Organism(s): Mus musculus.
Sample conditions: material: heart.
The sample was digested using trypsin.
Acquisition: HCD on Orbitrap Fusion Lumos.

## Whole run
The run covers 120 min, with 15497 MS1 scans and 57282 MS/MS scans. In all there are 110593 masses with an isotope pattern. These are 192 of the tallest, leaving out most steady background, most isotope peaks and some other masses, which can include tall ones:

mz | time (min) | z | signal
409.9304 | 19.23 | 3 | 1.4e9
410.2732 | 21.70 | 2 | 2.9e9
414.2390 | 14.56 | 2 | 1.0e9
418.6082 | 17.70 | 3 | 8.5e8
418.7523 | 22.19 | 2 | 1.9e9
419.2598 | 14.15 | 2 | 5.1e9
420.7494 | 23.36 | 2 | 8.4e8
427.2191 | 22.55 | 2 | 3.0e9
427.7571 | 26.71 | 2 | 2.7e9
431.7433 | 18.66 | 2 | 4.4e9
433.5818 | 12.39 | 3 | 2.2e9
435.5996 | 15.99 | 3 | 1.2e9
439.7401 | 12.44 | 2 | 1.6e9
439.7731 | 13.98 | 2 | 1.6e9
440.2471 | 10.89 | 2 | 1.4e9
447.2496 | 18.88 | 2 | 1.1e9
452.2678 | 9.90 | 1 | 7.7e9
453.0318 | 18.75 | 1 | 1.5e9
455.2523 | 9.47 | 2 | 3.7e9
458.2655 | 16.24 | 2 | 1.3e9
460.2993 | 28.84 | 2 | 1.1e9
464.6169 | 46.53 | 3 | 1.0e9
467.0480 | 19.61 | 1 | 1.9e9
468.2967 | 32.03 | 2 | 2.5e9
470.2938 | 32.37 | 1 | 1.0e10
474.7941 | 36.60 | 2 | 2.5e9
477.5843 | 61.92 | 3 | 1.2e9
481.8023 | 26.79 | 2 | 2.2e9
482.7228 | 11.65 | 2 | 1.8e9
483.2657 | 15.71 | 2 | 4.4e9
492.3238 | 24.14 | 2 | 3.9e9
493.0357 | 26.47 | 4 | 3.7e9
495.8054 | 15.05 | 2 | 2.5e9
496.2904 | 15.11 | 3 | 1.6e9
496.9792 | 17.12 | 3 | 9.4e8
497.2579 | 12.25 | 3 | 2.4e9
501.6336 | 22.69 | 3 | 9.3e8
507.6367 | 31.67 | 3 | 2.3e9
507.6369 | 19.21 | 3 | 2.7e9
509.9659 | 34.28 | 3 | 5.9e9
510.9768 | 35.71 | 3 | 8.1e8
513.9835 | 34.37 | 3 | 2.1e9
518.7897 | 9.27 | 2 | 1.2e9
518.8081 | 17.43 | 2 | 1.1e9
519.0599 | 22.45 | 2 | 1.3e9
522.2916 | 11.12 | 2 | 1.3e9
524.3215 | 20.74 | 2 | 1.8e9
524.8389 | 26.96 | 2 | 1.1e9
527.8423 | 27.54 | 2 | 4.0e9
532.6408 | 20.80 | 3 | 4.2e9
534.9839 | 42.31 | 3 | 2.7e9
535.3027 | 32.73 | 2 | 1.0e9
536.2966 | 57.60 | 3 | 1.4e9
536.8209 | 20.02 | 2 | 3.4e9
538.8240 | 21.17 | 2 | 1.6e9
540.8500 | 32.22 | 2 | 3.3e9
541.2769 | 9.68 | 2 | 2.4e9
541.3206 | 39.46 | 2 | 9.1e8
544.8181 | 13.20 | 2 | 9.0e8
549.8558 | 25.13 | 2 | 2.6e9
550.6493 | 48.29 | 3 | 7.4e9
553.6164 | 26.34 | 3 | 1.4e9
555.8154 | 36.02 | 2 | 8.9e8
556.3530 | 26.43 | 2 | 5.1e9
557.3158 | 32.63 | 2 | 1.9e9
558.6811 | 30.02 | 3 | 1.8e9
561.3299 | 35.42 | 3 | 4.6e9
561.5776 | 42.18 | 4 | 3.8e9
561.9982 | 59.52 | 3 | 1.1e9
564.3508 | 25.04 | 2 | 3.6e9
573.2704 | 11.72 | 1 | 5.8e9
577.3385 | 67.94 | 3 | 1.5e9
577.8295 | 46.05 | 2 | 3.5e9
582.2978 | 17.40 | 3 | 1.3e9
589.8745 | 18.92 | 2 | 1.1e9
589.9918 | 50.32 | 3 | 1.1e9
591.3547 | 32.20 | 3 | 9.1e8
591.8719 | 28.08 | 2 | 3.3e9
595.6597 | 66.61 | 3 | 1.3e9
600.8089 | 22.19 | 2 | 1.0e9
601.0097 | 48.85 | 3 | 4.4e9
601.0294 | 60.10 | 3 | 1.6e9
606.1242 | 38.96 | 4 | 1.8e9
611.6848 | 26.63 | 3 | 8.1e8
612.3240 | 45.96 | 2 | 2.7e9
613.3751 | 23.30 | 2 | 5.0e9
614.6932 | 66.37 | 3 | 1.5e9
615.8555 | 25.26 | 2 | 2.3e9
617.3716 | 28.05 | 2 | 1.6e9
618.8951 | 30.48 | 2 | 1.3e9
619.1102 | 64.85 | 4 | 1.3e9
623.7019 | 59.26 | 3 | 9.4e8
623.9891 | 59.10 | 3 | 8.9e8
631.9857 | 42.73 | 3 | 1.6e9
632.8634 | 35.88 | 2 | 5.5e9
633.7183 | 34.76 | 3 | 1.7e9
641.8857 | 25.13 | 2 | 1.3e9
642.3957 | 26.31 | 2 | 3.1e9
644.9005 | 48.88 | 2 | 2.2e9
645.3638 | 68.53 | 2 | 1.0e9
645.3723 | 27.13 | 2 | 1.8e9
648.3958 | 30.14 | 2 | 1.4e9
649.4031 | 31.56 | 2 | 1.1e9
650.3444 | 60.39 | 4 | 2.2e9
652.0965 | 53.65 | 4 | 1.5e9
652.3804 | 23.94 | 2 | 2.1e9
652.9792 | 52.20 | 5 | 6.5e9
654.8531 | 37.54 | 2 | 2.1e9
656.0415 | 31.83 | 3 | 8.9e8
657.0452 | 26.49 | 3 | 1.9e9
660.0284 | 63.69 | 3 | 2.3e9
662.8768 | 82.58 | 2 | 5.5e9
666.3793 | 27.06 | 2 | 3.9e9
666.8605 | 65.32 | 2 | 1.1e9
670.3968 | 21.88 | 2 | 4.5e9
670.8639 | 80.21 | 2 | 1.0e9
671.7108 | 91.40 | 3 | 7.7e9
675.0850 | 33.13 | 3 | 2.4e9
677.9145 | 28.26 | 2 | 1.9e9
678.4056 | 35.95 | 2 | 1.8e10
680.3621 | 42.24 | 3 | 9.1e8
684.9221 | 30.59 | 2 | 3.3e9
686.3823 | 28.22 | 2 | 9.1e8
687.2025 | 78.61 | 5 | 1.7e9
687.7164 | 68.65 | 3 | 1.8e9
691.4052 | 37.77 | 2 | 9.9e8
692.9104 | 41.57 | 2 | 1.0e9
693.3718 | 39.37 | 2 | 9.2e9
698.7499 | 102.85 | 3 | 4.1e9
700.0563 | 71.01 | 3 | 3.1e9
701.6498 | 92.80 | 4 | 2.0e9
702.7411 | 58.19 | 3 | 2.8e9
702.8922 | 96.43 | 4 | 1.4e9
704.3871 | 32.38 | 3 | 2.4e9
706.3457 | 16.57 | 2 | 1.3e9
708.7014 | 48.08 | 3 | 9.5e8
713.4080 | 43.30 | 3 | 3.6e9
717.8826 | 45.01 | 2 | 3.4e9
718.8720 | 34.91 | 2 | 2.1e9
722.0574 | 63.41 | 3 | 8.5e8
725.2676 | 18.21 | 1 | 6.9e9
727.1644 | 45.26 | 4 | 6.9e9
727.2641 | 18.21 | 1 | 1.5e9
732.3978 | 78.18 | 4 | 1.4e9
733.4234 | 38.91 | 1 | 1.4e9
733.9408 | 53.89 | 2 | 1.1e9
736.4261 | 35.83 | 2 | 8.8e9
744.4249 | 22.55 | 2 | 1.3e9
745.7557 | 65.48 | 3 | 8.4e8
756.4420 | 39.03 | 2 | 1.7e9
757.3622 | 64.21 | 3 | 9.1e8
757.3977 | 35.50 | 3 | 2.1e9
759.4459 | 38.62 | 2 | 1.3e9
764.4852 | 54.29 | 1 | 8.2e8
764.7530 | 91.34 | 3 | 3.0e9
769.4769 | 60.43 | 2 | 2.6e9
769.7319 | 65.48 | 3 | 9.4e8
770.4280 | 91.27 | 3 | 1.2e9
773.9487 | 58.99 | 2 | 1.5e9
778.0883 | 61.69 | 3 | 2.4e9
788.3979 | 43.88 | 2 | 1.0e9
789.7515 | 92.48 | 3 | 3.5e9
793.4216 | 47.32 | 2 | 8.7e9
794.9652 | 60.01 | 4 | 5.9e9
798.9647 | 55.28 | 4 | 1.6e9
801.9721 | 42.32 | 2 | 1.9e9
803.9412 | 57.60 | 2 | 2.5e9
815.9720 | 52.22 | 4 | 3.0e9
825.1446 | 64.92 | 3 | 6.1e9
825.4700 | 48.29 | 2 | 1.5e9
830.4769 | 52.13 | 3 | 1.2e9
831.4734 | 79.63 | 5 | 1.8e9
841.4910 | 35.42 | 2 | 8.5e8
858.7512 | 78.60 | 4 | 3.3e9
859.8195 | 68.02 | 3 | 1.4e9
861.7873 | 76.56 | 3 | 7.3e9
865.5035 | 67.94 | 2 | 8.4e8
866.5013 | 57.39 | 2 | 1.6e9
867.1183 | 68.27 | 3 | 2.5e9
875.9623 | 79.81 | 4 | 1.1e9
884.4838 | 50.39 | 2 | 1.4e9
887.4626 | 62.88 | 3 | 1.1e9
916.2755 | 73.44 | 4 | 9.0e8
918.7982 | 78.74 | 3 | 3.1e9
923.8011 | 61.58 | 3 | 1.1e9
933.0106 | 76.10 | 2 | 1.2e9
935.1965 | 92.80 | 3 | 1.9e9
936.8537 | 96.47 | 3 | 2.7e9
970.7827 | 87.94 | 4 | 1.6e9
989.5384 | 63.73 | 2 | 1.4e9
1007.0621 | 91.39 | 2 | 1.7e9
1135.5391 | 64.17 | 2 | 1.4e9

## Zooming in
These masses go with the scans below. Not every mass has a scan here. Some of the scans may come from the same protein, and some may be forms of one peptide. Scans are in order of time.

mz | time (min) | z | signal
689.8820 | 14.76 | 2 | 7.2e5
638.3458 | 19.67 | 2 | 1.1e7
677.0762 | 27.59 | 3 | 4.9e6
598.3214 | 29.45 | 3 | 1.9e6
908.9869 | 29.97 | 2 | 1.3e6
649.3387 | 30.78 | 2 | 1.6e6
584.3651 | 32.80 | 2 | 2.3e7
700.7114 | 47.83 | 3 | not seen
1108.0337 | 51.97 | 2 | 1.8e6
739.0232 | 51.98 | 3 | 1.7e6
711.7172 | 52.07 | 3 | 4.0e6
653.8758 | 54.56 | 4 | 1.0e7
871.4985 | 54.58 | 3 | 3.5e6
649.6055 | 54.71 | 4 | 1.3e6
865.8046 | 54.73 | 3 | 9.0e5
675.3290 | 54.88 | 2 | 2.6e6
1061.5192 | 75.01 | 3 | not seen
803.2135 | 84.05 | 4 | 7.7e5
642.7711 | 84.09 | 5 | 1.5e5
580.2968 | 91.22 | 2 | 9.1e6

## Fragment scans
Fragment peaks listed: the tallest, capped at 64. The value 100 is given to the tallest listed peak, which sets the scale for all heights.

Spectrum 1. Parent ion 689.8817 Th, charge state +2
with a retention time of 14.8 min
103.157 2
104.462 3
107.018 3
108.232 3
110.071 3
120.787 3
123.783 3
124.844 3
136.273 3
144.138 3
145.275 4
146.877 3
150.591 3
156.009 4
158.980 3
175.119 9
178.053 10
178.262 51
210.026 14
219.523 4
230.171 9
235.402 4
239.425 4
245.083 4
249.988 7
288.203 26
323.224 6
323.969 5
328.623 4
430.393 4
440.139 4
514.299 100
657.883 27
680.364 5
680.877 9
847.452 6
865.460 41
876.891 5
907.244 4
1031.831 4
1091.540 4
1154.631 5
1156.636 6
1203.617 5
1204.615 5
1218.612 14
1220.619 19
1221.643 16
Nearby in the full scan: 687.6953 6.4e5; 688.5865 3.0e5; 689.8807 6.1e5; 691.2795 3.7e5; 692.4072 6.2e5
Candidate: unidentified

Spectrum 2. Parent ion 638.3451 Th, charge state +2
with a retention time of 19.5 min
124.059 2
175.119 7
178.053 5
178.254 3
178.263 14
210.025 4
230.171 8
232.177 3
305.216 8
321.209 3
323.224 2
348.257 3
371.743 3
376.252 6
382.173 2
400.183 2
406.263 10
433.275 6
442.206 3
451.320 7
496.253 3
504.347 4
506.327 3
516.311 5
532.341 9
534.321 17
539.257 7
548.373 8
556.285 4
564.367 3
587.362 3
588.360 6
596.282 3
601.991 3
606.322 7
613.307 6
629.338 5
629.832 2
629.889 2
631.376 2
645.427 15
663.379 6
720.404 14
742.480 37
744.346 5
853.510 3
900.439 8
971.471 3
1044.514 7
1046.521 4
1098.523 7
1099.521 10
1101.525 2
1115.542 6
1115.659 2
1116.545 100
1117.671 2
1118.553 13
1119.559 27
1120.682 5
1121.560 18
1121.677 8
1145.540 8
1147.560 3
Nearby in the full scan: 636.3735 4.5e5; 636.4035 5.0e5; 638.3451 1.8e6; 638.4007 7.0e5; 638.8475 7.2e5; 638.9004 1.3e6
Candidate: [TMTpro]-AGVMGPP[Oxidation]GNR (0.35); or other (0.65)
Matched peaks: 175.12 y1, 556.29 y5, 613.31 y6, 744.35 y7, 900.44 y9, 376.25 b1, 433.28 b2, 532.34 b3, 663.38 b4, 720.40 b5, 442.21 y4-NH3, 539.26 y5-NH3, 596.28 y6-NH3, 348.26 a1, 504.35 a3, 629.34 parent-H2O 2+, 629.83 parent-NH3 2+, 305.22 tag ion

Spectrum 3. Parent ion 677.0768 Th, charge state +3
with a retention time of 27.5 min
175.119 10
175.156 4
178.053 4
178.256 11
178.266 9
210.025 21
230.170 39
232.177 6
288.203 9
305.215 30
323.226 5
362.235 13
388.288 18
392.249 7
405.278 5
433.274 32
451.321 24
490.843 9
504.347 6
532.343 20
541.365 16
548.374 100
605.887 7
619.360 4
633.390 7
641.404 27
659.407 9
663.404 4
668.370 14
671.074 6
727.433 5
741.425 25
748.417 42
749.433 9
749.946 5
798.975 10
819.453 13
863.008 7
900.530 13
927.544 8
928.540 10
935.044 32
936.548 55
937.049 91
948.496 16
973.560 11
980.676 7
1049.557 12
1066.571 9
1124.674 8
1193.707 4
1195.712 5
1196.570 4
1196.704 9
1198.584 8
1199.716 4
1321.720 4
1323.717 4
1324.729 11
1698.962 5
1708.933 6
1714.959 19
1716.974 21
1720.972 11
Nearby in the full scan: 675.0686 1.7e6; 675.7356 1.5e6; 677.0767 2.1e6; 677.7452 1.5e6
Candidate: [TMTpro]-QVTDAETK[TMTpro]PK[TMTpro] (0.99)
Matched peaks: 451.32 y1, 548.37 y2, 980.68 y3, 490.84 y3 2+, 541.37 y4 2+, 605.89 y5 2+, 641.40 y6 2+, 798.98 y9 2+, 433.27 b1, 532.34 b2, 633.39 b3, 748.42 b4, 819.45 b5, 948.50 b6, 741.43 b8 2+, 405.28 a1, 504.35 a2, 671.07 parent-H2O 3+, 663.40 int(ETK[TMTpro]), 305.22 tag ion

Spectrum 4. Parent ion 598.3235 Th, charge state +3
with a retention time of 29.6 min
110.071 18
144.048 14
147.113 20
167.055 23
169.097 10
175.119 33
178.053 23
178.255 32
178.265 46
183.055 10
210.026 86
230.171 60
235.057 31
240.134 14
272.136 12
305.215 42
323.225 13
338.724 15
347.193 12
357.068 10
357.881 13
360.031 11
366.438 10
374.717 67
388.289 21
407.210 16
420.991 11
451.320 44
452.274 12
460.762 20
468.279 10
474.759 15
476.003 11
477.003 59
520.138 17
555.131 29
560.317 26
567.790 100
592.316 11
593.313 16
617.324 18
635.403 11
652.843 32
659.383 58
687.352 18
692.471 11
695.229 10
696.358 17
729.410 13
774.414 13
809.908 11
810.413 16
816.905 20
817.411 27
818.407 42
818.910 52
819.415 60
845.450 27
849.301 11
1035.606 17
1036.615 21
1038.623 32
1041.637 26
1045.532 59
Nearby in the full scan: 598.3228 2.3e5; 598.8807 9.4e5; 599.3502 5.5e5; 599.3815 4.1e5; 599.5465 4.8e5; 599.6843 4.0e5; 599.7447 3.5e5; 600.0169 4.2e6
Candidate: no confident match

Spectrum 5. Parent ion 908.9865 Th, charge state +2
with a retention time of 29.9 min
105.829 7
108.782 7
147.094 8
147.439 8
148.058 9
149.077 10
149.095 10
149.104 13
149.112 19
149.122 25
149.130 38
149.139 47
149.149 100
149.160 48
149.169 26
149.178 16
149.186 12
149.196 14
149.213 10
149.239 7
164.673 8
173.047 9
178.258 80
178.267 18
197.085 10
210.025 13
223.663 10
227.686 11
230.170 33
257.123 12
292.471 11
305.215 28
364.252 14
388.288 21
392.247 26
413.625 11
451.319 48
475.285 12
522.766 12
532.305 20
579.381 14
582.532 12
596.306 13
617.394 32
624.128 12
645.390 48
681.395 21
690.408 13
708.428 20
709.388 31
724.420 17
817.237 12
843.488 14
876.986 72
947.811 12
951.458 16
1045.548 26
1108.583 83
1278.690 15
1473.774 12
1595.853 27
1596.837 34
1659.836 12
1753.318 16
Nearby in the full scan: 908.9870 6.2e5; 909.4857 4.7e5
Candidate: [TMTpro]-SM[Oxidation]GLPTSDEQK[TMTpro] (0.99)
Matched peaks: 451.32 y1, 579.38 y2, 708.43 y3, 1108.58 y7, 1278.69 y9, 392.25 b1, 596.31 b3, 709.39 b4, 690.41 y3-H2O, 475.29 b2-CH4SO, 532.31 b3-CH4SO, 645.39 b4-CH4SO, 843.49 b6-CH4SO, 1045.55 b8-CH4SO, 364.25 a1, 681.40 a4, 876.99 parent-CH4SO 2+, 305.22 tag ion

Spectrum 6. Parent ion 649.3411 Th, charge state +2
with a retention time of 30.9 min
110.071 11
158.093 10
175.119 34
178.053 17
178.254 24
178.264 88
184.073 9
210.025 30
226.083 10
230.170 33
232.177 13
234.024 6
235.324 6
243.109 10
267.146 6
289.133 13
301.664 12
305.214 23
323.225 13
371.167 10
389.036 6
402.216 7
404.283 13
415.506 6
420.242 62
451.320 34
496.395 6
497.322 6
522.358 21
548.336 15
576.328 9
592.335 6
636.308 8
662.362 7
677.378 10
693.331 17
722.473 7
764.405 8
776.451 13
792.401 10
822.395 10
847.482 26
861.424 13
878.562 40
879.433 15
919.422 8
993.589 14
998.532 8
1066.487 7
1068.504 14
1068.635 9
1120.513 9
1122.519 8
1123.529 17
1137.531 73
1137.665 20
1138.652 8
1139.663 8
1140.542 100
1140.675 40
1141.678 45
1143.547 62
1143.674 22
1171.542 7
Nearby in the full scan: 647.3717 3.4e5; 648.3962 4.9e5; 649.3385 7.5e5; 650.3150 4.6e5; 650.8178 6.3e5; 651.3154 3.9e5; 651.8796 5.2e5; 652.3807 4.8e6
Candidate: [TMTpro]-GNC[Carbamidomethyl]GVSIMR (0.90)
Matched peaks: 175.12 y1, 662.36 y6, 822.40 y7, 636.31 b3, 693.33 b4, 792.40 b5, 879.43 b6, 158.09 y1-NH3, 289.13 y2-NH3, 402.22 y3-NH3, 919.42 y8-NH3, 861.42 b6-H2O, 764.41 a5, 305.21 tag ion
Probable co-eluting peptide: [TMTpro]-DGVTVAK[TMTpro] (2+), giving 451.32 y1, 522.36 y2, 576.33 b3, 677.38 b4, 722.47 y4, 776.45 b5, 847.48 b6, 878.56 y6

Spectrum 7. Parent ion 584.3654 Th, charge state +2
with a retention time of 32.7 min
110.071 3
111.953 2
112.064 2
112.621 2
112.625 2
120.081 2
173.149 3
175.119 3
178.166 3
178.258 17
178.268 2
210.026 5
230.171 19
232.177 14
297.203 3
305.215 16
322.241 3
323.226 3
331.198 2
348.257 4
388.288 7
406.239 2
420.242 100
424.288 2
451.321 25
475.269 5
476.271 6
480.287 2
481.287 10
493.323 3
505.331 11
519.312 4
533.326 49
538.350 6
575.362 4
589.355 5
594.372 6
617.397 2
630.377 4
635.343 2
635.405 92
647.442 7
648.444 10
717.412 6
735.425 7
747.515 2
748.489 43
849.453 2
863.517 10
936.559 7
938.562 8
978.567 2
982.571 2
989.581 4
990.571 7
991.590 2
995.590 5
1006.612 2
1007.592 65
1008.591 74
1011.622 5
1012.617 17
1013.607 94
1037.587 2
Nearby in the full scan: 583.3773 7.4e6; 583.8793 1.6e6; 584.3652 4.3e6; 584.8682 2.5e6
Candidate: not identified

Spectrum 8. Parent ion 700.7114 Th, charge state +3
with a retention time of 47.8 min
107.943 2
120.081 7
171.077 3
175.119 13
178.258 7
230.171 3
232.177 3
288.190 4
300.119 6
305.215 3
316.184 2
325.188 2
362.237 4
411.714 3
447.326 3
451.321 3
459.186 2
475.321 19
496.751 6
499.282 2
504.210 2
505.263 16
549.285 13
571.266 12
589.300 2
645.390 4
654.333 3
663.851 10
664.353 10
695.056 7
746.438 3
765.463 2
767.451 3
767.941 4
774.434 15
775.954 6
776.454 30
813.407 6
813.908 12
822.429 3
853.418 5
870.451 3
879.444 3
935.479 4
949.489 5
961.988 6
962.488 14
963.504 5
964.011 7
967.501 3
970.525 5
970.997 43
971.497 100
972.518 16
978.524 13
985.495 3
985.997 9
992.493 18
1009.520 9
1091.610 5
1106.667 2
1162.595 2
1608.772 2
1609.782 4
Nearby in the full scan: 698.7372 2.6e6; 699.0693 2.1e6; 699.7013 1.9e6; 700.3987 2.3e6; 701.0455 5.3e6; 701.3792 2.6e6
Candidate: [TMTpro]-GLP[Oxidation]GEFGLP[Oxidation]GPAGPRGER (0.40); or other (0.60)
Matched peaks: 175.12 y1, 1009.52 y10, 505.26 y10 2+, 663.85 y13 2+, 813.41 y16 2+, 362.24 b1, 475.32 b2, 645.39 b4, 774.43 b5, 978.52 b7, 1091.61 b8, 963.50 b17 2+, 654.33 y6-NH3, 822.43 y8-NH3, 411.71 y8-NH3 2+, 879.44 y9-NH3, 992.49 y10-NH3, 496.75 y10-NH3 2+, 1162.60 y12-NH3, 1608.77 y16-NH3, 447.33 a2, 746.44 a5, 300.12 int(P[Oxidation]GE), 504.21 int(P[Oxidation]GEFG), 120.08 imm F, 305.22 tag ion, 664.35 y13 2+ iso1, 813.91 y16 2+ iso1, 964.01 b17 2+ iso1, 1609.78 y16-NH3 iso1

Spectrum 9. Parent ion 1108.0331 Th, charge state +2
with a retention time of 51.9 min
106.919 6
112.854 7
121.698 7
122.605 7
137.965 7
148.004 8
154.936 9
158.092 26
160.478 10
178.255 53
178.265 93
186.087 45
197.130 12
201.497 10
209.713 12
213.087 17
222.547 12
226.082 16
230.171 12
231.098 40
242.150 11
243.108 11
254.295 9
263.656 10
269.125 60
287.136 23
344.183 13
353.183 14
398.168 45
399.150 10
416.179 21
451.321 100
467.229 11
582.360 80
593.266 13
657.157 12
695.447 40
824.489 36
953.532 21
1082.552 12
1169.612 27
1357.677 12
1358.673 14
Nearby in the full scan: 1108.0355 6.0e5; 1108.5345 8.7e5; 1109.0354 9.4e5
Candidate: NATELQNSGMSEEELMK[TMTpro] (0.99)
Matched peaks: 451.32 y1, 582.36 y2, 695.45 y3, 824.49 y4, 953.53 y5, 1169.61 y7, 1357.68 y9, 186.09 b2, 287.14 b3, 416.18 b4, 269.13 b3-H2O, 398.17 b4-H2O, 399.15 b4-NH3, 158.09 a2, 213.09 int(TE-H2O), 231.10 int(TE), 242.15 int(LQ), 243.11 int(QN), 344.18 int(TEL), 1358.67 y9 iso1

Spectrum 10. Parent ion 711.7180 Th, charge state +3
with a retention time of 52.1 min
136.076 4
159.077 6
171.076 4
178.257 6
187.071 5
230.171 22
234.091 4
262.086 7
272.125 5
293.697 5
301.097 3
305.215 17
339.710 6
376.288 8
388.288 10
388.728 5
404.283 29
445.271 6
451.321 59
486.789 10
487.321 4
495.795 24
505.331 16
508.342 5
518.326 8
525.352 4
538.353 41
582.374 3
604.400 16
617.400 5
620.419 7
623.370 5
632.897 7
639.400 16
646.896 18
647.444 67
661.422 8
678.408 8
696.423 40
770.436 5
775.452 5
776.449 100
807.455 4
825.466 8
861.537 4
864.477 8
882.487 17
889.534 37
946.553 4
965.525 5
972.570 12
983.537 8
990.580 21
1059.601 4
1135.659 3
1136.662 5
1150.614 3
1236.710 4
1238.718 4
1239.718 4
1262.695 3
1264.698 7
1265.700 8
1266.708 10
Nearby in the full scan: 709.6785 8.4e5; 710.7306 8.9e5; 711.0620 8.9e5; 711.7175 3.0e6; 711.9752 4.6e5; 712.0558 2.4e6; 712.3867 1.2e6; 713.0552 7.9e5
Candidate: [TMTpro]-VTVGDITC[Carbamidomethyl]TGEGTSK[TMTpro] (0.99)
Matched peaks: 451.32 y1, 538.35 y2, 639.40 y3, 696.42 y4, 825.47 y5, 882.49 y6, 983.54 y7, 404.28 b1, 505.33 b2, 604.40 b3, 661.42 b4, 776.45 b5, 889.53 b6, 990.58 b7, 1150.61 b8, 678.41 y4-H2O, 339.71 y4-H2O 2+, 807.46 y5-H2O, 864.48 y6-H2O, 965.53 y7-H2O, 487.32 b2-H2O, 972.57 b7-H2O, 376.29 a1, 861.54 a6, 159.08 int(TG), 187.07 int(GE), 234.09 int(TC[Carbamidomethyl]-CO), 262.09 int(TC[Carbamidomethyl]), 272.13 int(VGD), 305.22 tag ion

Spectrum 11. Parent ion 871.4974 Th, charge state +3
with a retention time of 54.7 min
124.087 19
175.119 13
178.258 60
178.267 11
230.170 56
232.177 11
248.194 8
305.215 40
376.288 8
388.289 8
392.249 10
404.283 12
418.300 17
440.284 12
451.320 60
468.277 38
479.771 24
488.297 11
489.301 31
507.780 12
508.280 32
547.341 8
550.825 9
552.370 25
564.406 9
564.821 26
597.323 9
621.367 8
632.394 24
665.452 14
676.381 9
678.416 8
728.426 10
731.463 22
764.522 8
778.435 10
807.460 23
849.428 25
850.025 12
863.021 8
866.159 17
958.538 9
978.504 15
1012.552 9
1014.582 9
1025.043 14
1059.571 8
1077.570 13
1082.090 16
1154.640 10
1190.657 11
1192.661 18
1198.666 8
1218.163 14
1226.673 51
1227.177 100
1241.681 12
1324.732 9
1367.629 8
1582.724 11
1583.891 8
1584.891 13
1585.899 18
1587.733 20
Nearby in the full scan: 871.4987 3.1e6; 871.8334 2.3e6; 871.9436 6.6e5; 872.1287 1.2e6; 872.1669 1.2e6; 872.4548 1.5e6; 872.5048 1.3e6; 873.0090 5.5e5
Candidate: [TMTpro]-YEVFRTEEEEK[TMTpro]IK[TMTpro] (0.90)
Matched peaks: 451.32 y1, 564.41 y2, 807.46 y8 2+, 468.28 b1, 597.32 b2, 1025.04 b11 2+, 440.28 a1, 305.22 tag ion

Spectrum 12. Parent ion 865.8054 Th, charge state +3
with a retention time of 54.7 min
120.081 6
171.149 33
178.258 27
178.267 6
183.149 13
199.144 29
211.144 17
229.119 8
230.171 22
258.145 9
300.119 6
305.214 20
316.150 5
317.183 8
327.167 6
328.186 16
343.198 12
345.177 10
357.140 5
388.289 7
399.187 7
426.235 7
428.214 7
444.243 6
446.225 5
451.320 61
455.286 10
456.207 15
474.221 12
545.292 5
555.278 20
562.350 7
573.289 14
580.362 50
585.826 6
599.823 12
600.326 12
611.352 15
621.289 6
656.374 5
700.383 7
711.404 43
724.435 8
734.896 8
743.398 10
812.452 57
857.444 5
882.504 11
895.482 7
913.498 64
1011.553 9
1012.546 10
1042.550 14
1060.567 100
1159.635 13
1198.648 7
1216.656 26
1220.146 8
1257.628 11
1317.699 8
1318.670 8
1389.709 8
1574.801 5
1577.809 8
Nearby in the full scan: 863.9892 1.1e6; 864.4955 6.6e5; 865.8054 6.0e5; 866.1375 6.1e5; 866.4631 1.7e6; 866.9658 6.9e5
Candidate: [TMTpro]-K[TMTpro]GDC[Carbamidomethyl]EISSVEGTLC[Carbamidomethyl]K[TMTpro] (0.99)
Matched peaks: 451.32 y1, 611.35 y2, 724.44 y3, 882.50 y5, 1011.55 y6, 455.29 b3 2+, 1198.65 b5, 599.82 b5 2+, 743.40 b8 2+, 305.21 tag ion, 600.33 b5 2+ iso1

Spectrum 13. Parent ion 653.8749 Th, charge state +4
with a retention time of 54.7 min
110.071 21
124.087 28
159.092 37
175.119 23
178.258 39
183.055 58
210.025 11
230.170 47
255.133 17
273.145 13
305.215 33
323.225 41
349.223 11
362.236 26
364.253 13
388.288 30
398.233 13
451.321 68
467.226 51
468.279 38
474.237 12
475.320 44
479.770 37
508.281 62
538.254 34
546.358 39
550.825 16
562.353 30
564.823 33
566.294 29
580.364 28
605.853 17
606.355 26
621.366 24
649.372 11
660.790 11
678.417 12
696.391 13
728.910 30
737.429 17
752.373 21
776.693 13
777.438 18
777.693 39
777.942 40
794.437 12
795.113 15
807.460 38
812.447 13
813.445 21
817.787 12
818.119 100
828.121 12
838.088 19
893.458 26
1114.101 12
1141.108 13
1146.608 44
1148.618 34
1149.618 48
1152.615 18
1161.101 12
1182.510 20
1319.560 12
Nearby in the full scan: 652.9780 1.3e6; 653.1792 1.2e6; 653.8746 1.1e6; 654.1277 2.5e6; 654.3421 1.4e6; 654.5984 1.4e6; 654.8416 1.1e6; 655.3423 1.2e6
Same neutral mass as scan 11, at another charge and at about the same time. Shared peaks include scan 11's b1, y1 and y8 2+.
Candidate: [TMTpro]-YEVFRTEEEEK[TMTpro]IK[TMTpro] (0.90)
Matched peaks: 451.32 y1, 807.46 y8 2+, 468.28 b1, 696.39 b3, 649.37 parent-H2O 4+, 305.22 tag ion

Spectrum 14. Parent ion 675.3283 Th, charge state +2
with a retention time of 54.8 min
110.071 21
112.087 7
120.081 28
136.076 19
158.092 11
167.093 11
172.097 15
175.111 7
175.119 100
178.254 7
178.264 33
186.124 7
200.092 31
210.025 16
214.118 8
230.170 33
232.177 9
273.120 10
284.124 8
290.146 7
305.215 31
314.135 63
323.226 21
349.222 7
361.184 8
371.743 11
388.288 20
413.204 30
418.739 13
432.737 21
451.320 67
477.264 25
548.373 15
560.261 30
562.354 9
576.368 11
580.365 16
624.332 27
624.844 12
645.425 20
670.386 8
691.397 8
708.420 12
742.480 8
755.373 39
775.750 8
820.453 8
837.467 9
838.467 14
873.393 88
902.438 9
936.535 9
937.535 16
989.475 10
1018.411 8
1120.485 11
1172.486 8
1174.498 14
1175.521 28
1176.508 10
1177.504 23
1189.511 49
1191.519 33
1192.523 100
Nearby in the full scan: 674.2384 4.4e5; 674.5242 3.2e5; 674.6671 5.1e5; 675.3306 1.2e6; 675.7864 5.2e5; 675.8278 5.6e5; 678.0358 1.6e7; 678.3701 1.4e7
Candidate: [TMTpro]-GDFMFSADR (0.99)
Matched peaks: 175.12 y1, 290.15 y2, 361.18 y3, 873.39 y7, 477.26 b2, 624.33 b3, 755.37 b4, 902.44 b5, 989.48 b6, 158.09 y1-NH3, 273.12 y2-NH3, 112.09 imm R-NH3, 120.08 imm F, 305.22 tag ion

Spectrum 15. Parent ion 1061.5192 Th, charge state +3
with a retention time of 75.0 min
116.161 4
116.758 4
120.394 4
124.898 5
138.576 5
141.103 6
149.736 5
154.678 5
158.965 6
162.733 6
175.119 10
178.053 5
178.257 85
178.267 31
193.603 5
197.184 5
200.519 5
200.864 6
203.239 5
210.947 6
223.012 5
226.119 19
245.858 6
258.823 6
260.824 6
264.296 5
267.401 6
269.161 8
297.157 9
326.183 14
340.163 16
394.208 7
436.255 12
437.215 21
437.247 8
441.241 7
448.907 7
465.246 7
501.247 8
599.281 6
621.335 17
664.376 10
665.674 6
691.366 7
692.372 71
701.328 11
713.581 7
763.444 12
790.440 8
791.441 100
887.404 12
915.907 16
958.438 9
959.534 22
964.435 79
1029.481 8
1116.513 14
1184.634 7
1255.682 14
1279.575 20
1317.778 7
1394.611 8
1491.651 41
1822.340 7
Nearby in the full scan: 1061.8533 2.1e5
Candidate: [TMTpro]-MGQAVPAPAGAPPGGQPDYSAAWAEYYR (0.99)
Matched peaks: 175.12 y1, 501.25 y3, 701.33 y5, 887.40 y6, 958.44 y7, 1029.48 y8, 1116.51 y9, 1279.58 y10, 1394.61 y11, 1491.65 y12, 915.91 y16 2+, 964.44 y17 2+, 436.26 b1, 621.34 b3, 692.37 b4, 791.44 b5, 959.53 b7, 1184.63 b10, 1255.68 b11, 664.38 a4, 763.44 a5, 226.12 int(QP), 297.16 int(APAG), 340.16 int(PGGQ), 394.21 int(PAPAG), 437.22 int(PPGGQ), 465.25 int(PAPAGA)

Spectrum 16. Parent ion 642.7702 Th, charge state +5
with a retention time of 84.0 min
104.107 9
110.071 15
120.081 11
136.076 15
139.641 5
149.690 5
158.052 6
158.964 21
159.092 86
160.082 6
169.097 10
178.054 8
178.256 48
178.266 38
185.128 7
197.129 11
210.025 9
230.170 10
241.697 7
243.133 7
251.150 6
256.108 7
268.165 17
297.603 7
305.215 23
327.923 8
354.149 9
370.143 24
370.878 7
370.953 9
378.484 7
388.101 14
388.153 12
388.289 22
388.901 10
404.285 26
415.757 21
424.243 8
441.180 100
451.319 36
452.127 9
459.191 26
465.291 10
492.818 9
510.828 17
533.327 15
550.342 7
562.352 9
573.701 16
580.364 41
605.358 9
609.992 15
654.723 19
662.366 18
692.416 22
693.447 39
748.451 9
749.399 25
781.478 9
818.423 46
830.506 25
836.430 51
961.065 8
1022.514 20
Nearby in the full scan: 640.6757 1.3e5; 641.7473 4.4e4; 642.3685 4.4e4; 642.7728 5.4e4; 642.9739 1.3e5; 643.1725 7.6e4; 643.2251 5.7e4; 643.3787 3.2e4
Candidate: [TMTpro]-VEESSWLIEDGK[TMTpro]VVTVHLEK[TMTpro] (0.99)
Matched peaks: 451.32 y1, 580.36 y2, 693.45 y3, 830.51 y4, 415.76 y4 2+, 465.29 y5 2+, 654.72 y12 3+, 692.42 y13 3+, 404.29 b1, 533.33 b2, 662.37 b3, 749.40 b4, 836.43 b5, 1022.51 b6, 562.35 y2-H2O, 818.42 b5-H2O, 243.13 int(IE), 251.15 int(HL), 605.36 int(DGK[TMTpro]), 110.07 imm H, 159.09 imm W, 305.22 tag ion

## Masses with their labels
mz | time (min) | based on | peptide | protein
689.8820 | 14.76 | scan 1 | no label | -
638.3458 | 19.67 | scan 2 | [TMTpro]-AGVMGPP[Oxidation]GNR (only a guess) | Col1a2, if the peptide is right
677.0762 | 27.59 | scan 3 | [TMTpro]-QVTDAETK[TMTpro]PK[TMTpro] | Bub3
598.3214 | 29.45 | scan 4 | no label | -
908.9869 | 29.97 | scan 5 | [TMTpro]-SM[Oxidation]GLPTSDEQK[TMTpro] | Nudc
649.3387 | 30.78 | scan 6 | [TMTpro]-GNC[Carbamidomethyl]GVSIMR | Uprt
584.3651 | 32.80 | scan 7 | no label | -
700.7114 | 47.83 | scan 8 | [TMTpro]-GLP[Oxidation]GEFGLP[Oxidation]GPAGPRGER (only a guess) | Col1a2, if the peptide is right
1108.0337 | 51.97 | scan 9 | NATELQNSGMSEEELMK[TMTpro] | Pex19
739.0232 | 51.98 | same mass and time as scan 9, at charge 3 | NATELQNSGMSEEELMK[TMTpro] | Pex19
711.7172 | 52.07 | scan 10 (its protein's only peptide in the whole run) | [TMTpro]-VTVGDITC[Carbamidomethyl]TGEGTSK[TMTpro] | Prkra (rests on one peptide)
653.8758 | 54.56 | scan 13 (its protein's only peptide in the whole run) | [TMTpro]-YEVFRTEEEEK[TMTpro]IK[TMTpro] | Uchl3 (or a close relative) (rests on one peptide)
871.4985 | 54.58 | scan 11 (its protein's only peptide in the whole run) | [TMTpro]-YEVFRTEEEEK[TMTpro]IK[TMTpro] | Uchl3 (or a close relative) (rests on one peptide)
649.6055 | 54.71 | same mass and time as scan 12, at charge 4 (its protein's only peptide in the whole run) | [TMTpro]-K[TMTpro]GDC[Carbamidomethyl]EISSVEGTLC[Carbamidomethyl]K[TMTpro] | Cd302 (rests on one peptide)
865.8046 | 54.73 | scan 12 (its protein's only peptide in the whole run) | [TMTpro]-K[TMTpro]GDC[Carbamidomethyl]EISSVEGTLC[Carbamidomethyl]K[TMTpro] | Cd302 (rests on one peptide)
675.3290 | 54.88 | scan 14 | [TMTpro]-GDFMFSADR | Uprt
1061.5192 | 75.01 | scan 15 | [TMTpro]-MGQAVPAPAGAPPGGQPDYSAAWAEYYR | Fubp1
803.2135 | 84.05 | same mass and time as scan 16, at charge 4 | [TMTpro]-VEESSWLIEDGK[TMTpro]VVTVHLEK[TMTpro] | Nudc
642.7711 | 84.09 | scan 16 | [TMTpro]-VEESSWLIEDGK[TMTpro]VVTVHLEK[TMTpro] | Nudc
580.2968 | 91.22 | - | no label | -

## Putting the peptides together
- Scans 5 and 16: 2 peptides of Nuclear migration protein nudC (Nudc, O35685). These scans cover residues 229-248 and 299-309 of its 332 residues.
- Scans 6 and 14: 2 peptides of Uracil phosphoribosyltransferase homolog (Uprt, B1AVZ0). These scans cover residues 135-143 and 179-187 of its 310 residues.